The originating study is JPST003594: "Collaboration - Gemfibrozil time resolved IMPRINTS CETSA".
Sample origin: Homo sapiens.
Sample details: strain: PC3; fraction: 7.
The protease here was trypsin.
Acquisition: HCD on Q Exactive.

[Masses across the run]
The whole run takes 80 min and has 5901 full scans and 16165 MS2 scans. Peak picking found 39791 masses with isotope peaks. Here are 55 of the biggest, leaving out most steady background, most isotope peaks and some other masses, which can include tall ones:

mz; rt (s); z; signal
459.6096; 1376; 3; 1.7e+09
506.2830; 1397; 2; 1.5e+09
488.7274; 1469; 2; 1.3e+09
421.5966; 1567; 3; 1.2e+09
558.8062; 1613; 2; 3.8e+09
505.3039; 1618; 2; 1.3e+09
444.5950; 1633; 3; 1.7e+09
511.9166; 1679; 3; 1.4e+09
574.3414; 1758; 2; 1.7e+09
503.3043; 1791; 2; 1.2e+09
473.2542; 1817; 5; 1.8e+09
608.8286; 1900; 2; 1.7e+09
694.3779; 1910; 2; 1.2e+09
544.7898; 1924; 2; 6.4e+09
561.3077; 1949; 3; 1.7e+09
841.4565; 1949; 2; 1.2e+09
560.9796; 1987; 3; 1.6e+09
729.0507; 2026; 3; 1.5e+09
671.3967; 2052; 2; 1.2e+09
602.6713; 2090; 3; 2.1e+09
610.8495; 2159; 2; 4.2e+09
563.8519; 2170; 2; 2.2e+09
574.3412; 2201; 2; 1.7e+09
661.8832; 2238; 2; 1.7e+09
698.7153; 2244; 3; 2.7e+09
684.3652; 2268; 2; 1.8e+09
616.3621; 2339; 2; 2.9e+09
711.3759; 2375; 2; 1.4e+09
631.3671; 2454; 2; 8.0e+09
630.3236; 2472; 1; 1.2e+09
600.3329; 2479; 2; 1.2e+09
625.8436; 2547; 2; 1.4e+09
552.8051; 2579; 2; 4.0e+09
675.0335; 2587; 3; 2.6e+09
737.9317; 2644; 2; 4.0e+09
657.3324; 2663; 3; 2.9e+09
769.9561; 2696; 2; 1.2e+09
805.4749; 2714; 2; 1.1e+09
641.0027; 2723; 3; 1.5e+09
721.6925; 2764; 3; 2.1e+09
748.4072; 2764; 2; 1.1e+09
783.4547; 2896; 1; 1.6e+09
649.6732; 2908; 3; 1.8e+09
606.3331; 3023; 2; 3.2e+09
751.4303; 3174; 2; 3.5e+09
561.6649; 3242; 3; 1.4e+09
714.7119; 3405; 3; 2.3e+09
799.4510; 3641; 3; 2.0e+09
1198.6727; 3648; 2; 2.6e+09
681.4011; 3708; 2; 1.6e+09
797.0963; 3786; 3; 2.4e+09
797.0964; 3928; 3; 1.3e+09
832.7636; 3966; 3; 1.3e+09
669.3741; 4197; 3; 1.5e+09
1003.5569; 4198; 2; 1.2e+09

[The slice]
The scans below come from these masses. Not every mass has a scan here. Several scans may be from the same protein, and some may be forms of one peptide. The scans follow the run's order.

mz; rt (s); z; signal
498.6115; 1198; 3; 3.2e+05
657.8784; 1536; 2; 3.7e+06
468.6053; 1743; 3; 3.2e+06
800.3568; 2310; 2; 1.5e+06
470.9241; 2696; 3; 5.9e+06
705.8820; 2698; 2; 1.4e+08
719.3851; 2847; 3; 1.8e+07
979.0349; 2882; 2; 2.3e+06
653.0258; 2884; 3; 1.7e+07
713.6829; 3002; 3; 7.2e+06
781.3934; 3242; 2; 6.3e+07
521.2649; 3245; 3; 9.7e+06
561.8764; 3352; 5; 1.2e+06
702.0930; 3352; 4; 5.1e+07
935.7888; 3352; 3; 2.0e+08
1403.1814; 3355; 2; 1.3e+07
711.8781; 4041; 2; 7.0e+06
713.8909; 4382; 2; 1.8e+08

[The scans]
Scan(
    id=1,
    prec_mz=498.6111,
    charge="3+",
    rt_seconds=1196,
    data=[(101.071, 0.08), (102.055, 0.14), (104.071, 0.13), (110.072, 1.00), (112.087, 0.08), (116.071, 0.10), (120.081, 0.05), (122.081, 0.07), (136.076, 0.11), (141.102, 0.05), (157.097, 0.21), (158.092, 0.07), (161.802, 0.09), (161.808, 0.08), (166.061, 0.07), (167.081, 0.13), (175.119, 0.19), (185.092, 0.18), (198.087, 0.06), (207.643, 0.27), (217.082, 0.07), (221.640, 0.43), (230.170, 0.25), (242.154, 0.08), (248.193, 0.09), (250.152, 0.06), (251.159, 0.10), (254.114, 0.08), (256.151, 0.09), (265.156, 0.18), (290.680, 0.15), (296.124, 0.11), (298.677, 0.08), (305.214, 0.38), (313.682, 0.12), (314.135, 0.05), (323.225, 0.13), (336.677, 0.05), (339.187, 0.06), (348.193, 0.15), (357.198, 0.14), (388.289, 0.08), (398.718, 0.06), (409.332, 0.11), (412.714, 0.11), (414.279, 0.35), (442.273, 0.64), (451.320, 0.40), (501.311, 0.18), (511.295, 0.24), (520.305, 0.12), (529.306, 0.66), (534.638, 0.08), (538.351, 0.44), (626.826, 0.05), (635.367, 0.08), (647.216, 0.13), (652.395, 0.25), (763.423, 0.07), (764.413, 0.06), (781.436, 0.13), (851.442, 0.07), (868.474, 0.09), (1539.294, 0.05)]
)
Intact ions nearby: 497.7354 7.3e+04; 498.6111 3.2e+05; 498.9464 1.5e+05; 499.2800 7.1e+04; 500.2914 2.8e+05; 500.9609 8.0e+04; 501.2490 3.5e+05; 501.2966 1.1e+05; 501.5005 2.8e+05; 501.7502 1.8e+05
Candidates, best first:
- [+304.2071]-HSPSENSK[+304.2071]	near certain, 99%
Protein: Oxygen-dependent coproporphyrinogen-III oxidase, mitochondrial (CPOX, P36551)
Fragment annotation:
  102.055 immonium E
  110.072 immonium H
  157.097 int SP-CO
  167.081 int SP-H2O
  185.092 int SP
  217.082 int SE
  221.640 b1²⁺
  256.151 b2-H2O²⁺
  265.156 b2²⁺
  296.124 int PSE-H2O
  305.214 tag ion
  313.682 b3²⁺
  314.135 int PSE
  348.193 b4-H2O²⁺
  357.198 b4²⁺
  412.714 b5-H2O²⁺
  414.279 a1
  442.273 b1
  451.320 y1
  501.311 a2
  511.295 b2-H2O
  529.306 b2
  538.351 y2
  635.367 y3-NH3
  652.395 y3
  763.423 y4-H2O
  764.413 y4-NH3
  781.436 y4
  851.442 y5-NH3
  868.474 y5

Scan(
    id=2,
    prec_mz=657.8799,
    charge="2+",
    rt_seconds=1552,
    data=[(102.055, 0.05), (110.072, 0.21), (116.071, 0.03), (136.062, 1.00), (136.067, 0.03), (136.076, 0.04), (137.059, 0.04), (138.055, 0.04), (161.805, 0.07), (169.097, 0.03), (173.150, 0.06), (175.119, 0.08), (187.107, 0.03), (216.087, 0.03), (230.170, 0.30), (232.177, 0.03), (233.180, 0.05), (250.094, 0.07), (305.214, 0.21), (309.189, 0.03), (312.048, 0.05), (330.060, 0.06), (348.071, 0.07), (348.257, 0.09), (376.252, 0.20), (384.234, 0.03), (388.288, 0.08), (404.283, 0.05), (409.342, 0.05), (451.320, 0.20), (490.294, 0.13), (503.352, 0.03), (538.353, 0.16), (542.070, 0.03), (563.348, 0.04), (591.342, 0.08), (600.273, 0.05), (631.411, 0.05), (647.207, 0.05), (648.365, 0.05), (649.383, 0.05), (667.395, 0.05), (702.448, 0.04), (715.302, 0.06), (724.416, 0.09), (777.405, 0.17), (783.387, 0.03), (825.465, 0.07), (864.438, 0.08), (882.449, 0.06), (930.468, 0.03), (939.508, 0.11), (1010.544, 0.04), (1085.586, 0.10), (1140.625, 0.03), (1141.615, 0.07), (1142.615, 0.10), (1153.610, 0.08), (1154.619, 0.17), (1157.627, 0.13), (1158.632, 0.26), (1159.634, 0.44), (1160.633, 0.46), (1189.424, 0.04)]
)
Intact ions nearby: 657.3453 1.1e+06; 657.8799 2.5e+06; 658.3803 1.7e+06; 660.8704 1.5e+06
Candidates, best first:
- [+304.2071]-ANTGESK[+304.2071]	near certain, 99%
Protein: 14-3-3 protein epsilon (YWHAE, P62258)
Fragment annotation:
  102.055 immonium E
  305.214 tag ion
  348.257 a1
  376.252 b1
  451.320 y1
  490.294 b2
  538.353 y2
  563.348 a3
  591.342 b3
  648.365 b4
  649.383 y3-H2O
  667.395 y3
  724.416 y4
  777.405 b5
  825.465 y5
  864.438 b6
  939.508 y6

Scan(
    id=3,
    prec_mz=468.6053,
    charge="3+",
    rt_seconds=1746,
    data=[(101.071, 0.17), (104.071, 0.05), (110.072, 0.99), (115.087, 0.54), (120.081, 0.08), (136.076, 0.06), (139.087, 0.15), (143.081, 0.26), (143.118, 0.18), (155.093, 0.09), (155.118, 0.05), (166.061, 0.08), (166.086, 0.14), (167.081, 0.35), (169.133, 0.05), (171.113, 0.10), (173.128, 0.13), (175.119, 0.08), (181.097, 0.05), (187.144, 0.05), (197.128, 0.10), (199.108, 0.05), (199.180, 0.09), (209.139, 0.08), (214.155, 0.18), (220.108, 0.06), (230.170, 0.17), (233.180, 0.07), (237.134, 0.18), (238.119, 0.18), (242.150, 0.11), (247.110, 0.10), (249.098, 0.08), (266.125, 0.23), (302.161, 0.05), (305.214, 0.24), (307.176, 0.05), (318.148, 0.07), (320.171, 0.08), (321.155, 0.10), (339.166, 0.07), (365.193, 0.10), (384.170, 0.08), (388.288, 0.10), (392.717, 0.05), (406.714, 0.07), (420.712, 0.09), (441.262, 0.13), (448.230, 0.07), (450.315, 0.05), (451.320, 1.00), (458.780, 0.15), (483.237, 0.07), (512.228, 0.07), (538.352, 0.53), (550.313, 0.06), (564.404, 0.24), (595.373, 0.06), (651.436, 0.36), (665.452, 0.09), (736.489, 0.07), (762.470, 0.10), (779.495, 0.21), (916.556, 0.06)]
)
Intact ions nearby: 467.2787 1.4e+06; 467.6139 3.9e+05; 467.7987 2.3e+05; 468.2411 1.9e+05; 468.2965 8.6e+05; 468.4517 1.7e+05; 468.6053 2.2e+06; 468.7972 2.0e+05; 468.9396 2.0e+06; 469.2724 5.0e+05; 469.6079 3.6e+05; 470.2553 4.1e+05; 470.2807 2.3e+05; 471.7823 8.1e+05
Candidates, best first:
- AAVM[+15.9949]VHQLSK[+304.2071]	near certain, 99%
Protein: Catenin beta-1 (CTNNB1, P35222)
Fragment annotation:
  101.071 immonium Q
  110.072 immonium H
  115.087 a2
  143.081 b2
  143.118 int AV-CO
  171.113 int AV
  209.139 int VH-CO
  214.155 a3
  237.134 int VH
  242.150 b3
  247.110 int VM[+15.9949]
  266.125 int HQ
  305.214 tag ion
  318.148 int AVM[+15.9949]
  365.193 int VHQ
  384.170 int M[+15.9949]VH
  451.320 y1
  458.780 y5²⁺
  483.237 int VM[+15.9949]VH
  512.228 int M[+15.9949]VHQ
  538.352 y2
  651.436 y3
  762.470 y4-NH3
  779.495 y4
  916.556 y5

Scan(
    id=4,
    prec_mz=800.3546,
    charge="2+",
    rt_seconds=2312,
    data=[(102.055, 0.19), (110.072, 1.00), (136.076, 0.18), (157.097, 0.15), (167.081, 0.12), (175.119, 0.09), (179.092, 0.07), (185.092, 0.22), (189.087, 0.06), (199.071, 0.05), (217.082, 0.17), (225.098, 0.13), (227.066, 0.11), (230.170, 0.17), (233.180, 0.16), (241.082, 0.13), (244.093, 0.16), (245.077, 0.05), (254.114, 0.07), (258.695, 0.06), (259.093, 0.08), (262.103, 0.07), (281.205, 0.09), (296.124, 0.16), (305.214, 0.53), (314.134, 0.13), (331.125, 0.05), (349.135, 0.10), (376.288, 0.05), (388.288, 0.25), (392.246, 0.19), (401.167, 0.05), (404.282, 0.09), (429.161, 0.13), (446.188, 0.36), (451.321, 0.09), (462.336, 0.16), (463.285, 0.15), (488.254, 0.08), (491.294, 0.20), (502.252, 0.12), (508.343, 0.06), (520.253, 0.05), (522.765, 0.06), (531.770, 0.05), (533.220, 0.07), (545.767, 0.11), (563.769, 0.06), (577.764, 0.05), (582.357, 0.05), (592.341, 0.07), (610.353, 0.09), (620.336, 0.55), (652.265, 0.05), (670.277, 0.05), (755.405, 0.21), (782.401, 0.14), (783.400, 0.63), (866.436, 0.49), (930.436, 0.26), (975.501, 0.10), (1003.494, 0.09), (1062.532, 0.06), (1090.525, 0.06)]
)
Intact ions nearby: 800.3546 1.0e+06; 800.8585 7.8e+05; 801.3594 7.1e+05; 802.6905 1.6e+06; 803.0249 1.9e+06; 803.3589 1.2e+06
Candidates, best first:
- [+304.2071]-WEYM[+15.9949]HSPSEN	near certain, 99%
Protein: Oxygen-dependent coproporphyrinogen-III oxidase, mitochondrial (CPOX, P36551)
Fragment annotation:
  102.055 immonium E
  110.072 immonium H
  136.076 immonium Y
  157.097 int SP-CO
  167.081 int SP-H2O
  185.092 int SP
  189.087 int SE-CO
  199.071 int SE-H2O
  217.082 int SE
  225.098 int HS
  244.093 y2-H2O
  245.077 y2-NH3
  262.103 y2
  296.124 int PSE-H2O
  305.214 tag ion
  314.134 int PSE
  331.125 y3-H2O
  349.135 y3
  401.167 int SPSE
  429.161 y4-NH3
  446.188 y4
  491.294 b1
  533.220 y5
  577.764 b6²⁺
  592.341 a2
  620.336 b2
  652.265 y6-H2O
  670.277 y6
  755.405 a3
  783.400 b3
  866.436 b4-CH4SO
  930.436 b4
  1003.494 b5-CH4SO
  1090.525 b6-CH4SO

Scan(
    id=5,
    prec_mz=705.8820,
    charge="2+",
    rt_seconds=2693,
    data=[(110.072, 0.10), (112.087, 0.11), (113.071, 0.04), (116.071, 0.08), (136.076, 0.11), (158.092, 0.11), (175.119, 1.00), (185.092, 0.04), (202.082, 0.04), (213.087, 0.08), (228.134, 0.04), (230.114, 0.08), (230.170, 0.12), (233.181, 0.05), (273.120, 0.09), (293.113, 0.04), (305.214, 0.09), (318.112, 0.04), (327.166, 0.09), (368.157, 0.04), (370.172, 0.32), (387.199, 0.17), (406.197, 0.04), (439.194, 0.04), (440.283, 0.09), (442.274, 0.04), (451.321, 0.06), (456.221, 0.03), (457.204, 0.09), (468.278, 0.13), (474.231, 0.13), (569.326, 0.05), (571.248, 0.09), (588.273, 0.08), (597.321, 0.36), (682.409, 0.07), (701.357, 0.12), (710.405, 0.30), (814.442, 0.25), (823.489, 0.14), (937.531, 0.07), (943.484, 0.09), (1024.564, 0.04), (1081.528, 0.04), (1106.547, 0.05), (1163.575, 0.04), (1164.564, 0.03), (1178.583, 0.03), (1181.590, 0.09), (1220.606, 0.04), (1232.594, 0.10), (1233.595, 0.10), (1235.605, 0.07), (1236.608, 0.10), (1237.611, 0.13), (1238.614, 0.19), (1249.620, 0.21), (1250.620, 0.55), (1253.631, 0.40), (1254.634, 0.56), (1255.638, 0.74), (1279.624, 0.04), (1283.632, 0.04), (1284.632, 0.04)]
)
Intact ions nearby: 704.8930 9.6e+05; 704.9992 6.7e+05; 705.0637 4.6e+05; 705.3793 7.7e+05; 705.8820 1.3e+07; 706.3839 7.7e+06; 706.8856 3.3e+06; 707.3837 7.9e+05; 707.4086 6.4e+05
Candidates, best first:
- [+304.2071]-YEILNSPDR	near certain, 99%
Protein: 14-3-3 protein epsilon (YWHAE, P62258)
Fragment annotation:
  112.087 immonium R-NH3
  136.076 immonium Y
  158.092 y1-NH3
  175.119 y1
  185.092 int SP
  202.082 int NS
  213.087 int PD
  228.134 int LN
  273.120 y2-NH3
  305.214 tag ion
  370.172 y3-NH3
  387.199 y3
  440.283 a1
  456.221 y4-H2O
  457.204 y4-NH3
  468.278 b1
  474.231 y4
  569.326 a2
  571.248 y5-NH3
  588.273 y5
  597.321 b2
  682.409 a3
  701.357 y6
  710.405 b3
  814.442 y7
  823.489 b4
  937.531 b5
  943.484 y8
  1024.564 b6

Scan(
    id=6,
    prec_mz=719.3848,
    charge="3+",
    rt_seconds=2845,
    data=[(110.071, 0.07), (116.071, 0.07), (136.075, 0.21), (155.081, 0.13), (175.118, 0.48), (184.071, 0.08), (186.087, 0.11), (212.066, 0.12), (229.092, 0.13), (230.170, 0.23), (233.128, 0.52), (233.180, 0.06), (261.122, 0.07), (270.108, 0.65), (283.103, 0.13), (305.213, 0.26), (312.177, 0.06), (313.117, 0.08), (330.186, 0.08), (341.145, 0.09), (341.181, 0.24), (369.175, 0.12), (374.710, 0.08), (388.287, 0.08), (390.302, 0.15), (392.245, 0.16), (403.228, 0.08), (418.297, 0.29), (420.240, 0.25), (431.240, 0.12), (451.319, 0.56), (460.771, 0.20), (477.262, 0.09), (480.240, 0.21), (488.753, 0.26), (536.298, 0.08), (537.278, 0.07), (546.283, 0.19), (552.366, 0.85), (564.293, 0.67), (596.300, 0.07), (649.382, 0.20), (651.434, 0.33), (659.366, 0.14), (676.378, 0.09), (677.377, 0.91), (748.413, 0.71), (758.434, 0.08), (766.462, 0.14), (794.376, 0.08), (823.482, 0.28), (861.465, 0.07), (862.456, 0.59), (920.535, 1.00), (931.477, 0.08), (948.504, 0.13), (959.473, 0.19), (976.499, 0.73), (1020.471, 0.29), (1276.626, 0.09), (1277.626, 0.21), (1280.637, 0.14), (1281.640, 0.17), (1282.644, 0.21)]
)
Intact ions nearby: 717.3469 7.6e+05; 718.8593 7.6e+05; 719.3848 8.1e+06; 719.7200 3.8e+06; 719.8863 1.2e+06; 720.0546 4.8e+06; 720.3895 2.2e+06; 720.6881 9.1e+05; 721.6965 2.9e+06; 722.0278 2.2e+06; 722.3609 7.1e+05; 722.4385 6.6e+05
Candidates, best first:
- [+304.2071]-DGSLANNPYPGDVTK[+304.2071]	near certain, 99%
Protein: Ubiquitin-associated protein 2 (UBAP2, Q5T6F2)
Fragment annotation:
  136.075 immonium Y
  155.081 int PG
  186.087 int AN
  229.092 int NN
  233.128 int PY-CO
  261.122 int PY
  270.108 int PGD
  305.213 tag ion
  369.175 int PGDV
  392.245 a1
  420.240 b1
  451.319 y1
  460.771 y6²⁺
  477.262 b2
  536.298 a3
  546.283 b3-H2O
  552.366 y2
  564.293 b3
  649.382 a4
  651.434 y3
  659.366 b4-H2O
  677.377 b4
  748.413 b5
  766.462 y4
  823.482 y5
  862.456 b6
  920.535 y6
  948.504 a7
  959.473 b7-NH3
  976.499 b7

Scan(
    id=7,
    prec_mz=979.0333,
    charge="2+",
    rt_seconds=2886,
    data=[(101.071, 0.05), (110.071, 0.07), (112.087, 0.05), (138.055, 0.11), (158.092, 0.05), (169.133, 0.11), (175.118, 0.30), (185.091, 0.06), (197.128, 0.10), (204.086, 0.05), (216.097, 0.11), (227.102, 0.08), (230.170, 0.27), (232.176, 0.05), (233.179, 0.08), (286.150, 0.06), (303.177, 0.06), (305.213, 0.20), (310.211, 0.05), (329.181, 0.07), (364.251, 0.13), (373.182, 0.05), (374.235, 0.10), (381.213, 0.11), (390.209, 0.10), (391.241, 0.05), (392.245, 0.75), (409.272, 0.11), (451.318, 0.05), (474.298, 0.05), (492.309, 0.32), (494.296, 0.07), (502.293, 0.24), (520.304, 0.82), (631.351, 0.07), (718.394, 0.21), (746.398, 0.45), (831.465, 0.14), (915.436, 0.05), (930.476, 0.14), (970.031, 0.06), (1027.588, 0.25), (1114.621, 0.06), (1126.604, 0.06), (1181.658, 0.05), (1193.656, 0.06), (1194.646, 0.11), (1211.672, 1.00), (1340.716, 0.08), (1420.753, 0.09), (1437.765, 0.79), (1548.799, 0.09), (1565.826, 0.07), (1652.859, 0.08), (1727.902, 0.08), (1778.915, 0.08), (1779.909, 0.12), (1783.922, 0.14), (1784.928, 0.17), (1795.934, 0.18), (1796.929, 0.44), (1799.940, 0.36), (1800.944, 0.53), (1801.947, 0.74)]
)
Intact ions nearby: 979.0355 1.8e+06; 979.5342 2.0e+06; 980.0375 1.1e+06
Candidates, best first:
- [+304.2071]-SQPEPSPVLSQLSQR	near certain, 99%
Protein: Ubiquitin-associated protein 2 (UBAP2, Q5T6F2)
Fragment annotation:
  101.071 immonium Q
  112.087 immonium R-NH3
  158.092 y1-NH3
  169.133 int PV-CO
  175.118 y1
  185.091 int PS
  197.128 int PV
  216.097 int SQ
  227.102 int PE
  286.150 y2-NH3
  303.177 y2
  305.213 tag ion
  310.211 int PVL
  329.181 int LSQ
  364.251 a1
  373.182 y3-NH3
  381.213 int PSPV
  390.209 y3
  392.245 b1
  492.309 a2
  494.296 int PSPVL
  502.293 b2-H2O
  520.304 b2
  631.351 y5
  746.398 b4
  831.465 y7
  930.476 b6
  970.031 prec-H2O²⁺
  1027.588 y9
  1114.621 y10
  1126.604 b8
  1193.656 y11-H2O
  1194.646 y11-NH3
  1211.672 y11
  1340.716 y12
  1437.765 y13
  1548.799 y14-NH3
  1565.826 y14

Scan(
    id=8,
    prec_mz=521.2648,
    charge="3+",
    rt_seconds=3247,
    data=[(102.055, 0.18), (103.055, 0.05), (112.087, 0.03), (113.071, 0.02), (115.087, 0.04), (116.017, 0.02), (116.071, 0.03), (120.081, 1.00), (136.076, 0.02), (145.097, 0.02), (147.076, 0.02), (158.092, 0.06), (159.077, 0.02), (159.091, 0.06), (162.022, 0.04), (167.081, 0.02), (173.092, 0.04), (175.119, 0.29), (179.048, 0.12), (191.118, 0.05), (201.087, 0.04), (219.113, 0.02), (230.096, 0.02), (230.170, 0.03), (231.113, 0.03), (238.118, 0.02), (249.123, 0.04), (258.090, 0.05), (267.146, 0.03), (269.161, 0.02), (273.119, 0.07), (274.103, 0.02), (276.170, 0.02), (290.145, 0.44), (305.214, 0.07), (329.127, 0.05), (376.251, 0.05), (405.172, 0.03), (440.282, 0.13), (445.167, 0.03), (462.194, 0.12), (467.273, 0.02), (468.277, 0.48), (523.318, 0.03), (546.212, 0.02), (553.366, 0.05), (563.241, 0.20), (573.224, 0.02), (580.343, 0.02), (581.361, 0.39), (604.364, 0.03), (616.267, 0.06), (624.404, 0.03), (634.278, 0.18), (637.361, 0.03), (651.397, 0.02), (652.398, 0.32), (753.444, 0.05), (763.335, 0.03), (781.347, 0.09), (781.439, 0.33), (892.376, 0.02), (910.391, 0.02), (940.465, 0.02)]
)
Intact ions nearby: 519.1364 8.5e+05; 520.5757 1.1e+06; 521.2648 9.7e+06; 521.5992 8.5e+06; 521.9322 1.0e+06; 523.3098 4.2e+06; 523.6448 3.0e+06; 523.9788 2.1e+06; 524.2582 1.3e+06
Candidates, best first:
- [+304.2071]-YLAEFATGN[+0.9840]DR	near certain, 99%
Protein: 14-3-3 protein epsilon (YWHAE, P62258)
Fragment annotation:
  102.055 immonium E
  112.087 immonium R-NH3
  120.081 immonium F
  136.076 immonium Y
  145.097 int AT-CO
  158.092 y1-NH3
  159.077 int TG
  173.092 int AT
  175.119 y1
  191.118 int FA-CO
  201.087 int AE
  219.113 int FA
  273.119 y2-NH3
  274.103 int TGN[+0.9840]
  290.145 y2
  305.214 tag ion
  405.172 y3
  440.282 a1
  445.167 y4-NH3
  462.194 y4
  468.277 b1
  546.212 y5-NH3
  553.366 a2
  563.241 y5
  581.361 b2
  616.267 y6-H2O
  624.404 a3
  634.278 y6
  652.398 b3
  753.444 a4
  763.335 y7-H2O
  781.347 y7
  781.439 b4
  892.376 y8-H2O
  910.391 y8

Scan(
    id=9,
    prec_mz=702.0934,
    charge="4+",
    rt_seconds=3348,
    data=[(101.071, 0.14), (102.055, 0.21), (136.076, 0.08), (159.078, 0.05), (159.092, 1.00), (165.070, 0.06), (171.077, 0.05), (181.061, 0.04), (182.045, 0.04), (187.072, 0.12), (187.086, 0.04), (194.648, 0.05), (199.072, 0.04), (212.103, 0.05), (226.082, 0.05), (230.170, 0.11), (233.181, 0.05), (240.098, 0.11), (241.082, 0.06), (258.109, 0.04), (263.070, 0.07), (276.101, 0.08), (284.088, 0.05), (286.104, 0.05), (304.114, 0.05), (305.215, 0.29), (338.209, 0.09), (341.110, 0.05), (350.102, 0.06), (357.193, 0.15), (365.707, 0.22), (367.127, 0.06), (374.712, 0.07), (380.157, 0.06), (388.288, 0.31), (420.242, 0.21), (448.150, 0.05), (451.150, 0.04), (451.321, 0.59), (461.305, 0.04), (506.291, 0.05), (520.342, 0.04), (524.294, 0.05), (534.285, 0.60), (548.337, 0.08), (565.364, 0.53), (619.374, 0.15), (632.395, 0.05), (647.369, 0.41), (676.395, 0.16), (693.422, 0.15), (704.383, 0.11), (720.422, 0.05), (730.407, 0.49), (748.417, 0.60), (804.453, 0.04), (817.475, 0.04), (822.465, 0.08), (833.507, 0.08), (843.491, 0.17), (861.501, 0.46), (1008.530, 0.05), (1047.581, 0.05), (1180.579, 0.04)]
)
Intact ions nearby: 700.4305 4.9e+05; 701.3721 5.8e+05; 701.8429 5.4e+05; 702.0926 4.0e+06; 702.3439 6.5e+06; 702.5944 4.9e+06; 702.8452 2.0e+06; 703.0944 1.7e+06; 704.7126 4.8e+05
Candidates, best first:
- [+304.2071]-DNLTLWTSDM[+15.9949]QGDGEEQNK[+304.2071]	near certain, 99%
Protein: 14-3-3 protein epsilon (YWHAE, P62258)
Fragment annotation:
  101.071 immonium Q
  102.055 immonium E
  159.078 int GE-CO
  159.092 immonium W
  187.072 int GE
  240.098 int EQ-H2O
  258.109 int EQ
  263.070 int DM[+15.9949]
  276.101 int M[+15.9949]Q
  286.104 int TSD-H2O
  304.114 int TSD
  305.215 tag ion
  350.102 int SDM[+15.9949]
  420.242 b1
  448.150 int DM[+15.9949]QG
  451.150 int TSDM[+15.9949]
  451.321 y1
  506.291 a2
  534.285 b2
  548.337 y2-NH3
  565.364 y2
  619.374 a3
  647.369 b3
  676.395 y3-NH3
  693.422 y3
  720.422 a4
  730.407 b4-H2O
  748.417 b4
  804.453 y4-H2O
  822.465 y4
  833.507 a5
  843.491 b5-H2O
  861.501 b5
  1008.530 y6
  1047.581 b6
  1180.579 y8

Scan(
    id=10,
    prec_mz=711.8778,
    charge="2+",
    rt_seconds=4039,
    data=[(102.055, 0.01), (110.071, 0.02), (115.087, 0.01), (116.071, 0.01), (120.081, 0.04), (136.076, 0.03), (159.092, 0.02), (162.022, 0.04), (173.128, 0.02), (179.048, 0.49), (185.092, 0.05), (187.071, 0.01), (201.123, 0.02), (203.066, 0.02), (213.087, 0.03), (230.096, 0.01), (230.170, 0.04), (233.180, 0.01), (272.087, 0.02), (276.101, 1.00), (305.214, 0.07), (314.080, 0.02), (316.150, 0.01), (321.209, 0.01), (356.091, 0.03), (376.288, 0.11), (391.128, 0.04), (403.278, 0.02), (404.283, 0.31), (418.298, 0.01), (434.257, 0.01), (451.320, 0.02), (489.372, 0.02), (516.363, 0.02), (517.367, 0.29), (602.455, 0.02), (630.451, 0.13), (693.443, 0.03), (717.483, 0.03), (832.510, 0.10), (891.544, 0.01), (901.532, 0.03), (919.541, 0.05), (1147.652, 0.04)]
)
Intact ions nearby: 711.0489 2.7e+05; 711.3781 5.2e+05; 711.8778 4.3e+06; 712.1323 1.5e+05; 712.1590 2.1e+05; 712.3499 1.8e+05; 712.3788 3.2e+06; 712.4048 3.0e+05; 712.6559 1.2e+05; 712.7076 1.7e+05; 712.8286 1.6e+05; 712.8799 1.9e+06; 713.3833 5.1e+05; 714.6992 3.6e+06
Candidates, best first:
- [+304.2071]-VLISDSLDPC[+57.0215]	near certain, 99%
Protein: D-3-phosphoglycerate dehydrogenase (PHGDH, O43175)
Fragment annotation:
  173.128 int IS-CO
  179.048 y1
  185.092 int DP-CO
  201.123 int IS
  203.066 int SD
  213.087 int DP
  276.101 y2
  305.214 tag ion
  316.150 int ISD
  376.288 a1
  391.128 y3
  404.283 b1
  489.372 a2
  517.367 b2
  602.455 a3
  630.451 b3
  717.483 b4
  832.510 b5
  891.544 a6
  901.532 b6-H2O
  919.541 b6
  1147.652 b8

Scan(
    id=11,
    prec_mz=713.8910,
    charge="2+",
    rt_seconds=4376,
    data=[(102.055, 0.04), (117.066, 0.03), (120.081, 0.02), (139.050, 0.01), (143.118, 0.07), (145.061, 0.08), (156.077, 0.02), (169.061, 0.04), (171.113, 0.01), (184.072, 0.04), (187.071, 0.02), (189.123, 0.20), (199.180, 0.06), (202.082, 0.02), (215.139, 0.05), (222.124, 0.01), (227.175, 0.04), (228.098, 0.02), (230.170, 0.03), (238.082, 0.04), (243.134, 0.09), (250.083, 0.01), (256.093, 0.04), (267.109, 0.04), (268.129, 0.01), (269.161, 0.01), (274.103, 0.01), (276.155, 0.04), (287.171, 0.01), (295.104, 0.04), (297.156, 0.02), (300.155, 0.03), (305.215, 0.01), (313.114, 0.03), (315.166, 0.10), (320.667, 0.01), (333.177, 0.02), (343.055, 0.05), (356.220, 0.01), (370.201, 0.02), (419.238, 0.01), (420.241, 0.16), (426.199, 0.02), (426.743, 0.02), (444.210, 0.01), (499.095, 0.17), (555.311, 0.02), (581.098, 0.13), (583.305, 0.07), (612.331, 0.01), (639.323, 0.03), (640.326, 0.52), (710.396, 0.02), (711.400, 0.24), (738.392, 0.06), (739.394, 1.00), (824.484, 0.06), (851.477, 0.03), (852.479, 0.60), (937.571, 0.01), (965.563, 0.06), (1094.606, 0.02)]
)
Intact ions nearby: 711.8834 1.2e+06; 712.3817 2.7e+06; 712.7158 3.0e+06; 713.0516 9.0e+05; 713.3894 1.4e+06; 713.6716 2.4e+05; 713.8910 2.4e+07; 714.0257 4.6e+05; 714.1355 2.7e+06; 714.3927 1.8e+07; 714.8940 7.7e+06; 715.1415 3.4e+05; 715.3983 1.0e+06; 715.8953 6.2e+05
Candidates, best first:
- [+304.2071]-DYGVLLEGSGL	near certain, 99%
Protein: Thioredoxin-dependent peroxide reductase, mitochondrial (PRDX3, P30048)
Fragment annotation:
  102.055 immonium E
  117.066 int GS-CO
  145.061 int GS
  169.061 int EG-H2O
  171.113 y2-H2O
  184.072 int GSG-H2O
  187.071 int EG
  189.123 y2
  199.180 int LL-CO
  202.082 int GSG
  215.139 int LE-CO
  227.175 int LL
  243.134 int LE
  256.093 int EGS-H2O
  274.103 int EGS
  276.155 y3
  300.155 int LEG
  305.215 tag ion
  315.166 y4-H2O
  333.177 y4
  356.220 int LLE
  420.241 b1
  444.210 y5-H2O
  555.311 a2
  583.305 b2
  612.331 a3
  640.326 b3
  711.400 a4
  739.394 b4
  824.484 a5
  852.479 b5
  937.571 a6
  965.563 b6
  1094.606 b7

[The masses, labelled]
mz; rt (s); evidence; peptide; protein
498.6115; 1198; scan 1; [+304.2071]-HSPSENSK[+304.2071]; CPOX
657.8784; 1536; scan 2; [+304.2071]-ANTGESK[+304.2071]; YWHAE
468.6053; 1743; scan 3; AAVM[+15.9949]VHQLSK[+304.2071]; CTNNB1
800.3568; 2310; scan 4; [+304.2071]-WEYM[+15.9949]HSPSEN; CPOX
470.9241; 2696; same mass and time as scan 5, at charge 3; [+304.2071]-YEILNSPDR; YWHAE
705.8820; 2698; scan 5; [+304.2071]-YEILNSPDR; YWHAE
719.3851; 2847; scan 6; [+304.2071]-DGSLANNPYPGDVTK[+304.2071]; UBAP2
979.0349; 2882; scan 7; [+304.2071]-SQPEPSPVLSQLSQR; UBAP2
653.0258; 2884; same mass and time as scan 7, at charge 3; [+304.2071]-SQPEPSPVLSQLSQR; UBAP2
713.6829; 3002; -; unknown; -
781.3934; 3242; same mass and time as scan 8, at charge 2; [+304.2071]-YLAEFATGN[+0.9840]DR; YWHAE
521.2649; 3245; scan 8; [+304.2071]-YLAEFATGN[+0.9840]DR; YWHAE
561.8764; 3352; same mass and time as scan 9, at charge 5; [+304.2071]-DNLTLWTSDM[+15.9949]QGDGEEQNK[+304.2071]; YWHAE
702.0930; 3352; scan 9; [+304.2071]-DNLTLWTSDM[+15.9949]QGDGEEQNK[+304.2071]; YWHAE
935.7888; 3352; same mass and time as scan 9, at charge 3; [+304.2071]-DNLTLWTSDM[+15.9949]QGDGEEQNK[+304.2071]; YWHAE
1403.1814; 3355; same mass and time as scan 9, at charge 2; [+304.2071]-DNLTLWTSDM[+15.9949]QGDGEEQNK[+304.2071]; YWHAE
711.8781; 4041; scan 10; [+304.2071]-VLISDSLDPC[+57.0215]; PHGDH
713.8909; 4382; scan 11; [+304.2071]-DYGVLLEGSGL; PRDX3

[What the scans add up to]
- Scans 1 and 4: 2 peptides of Oxygen-dependent coproporphyrinogen-III oxidase, mitochondrial (CPOX, P36551). These scans cover residues 427-438 of its 454 residues.
- Scans 2, 5, 8 and 9: 4 peptides of 14-3-3 protein epsilon (YWHAE, P62258). These scans cover residues 112-118, 131-141, 182-190 and 226-244 of its 255 residues.
- Scans 6 and 7: 2 peptides of Ubiquitin-associated protein 2 (UBAP2, Q5T6F2). These scans cover residues 427-441 and 854-868 of its 1119 residues.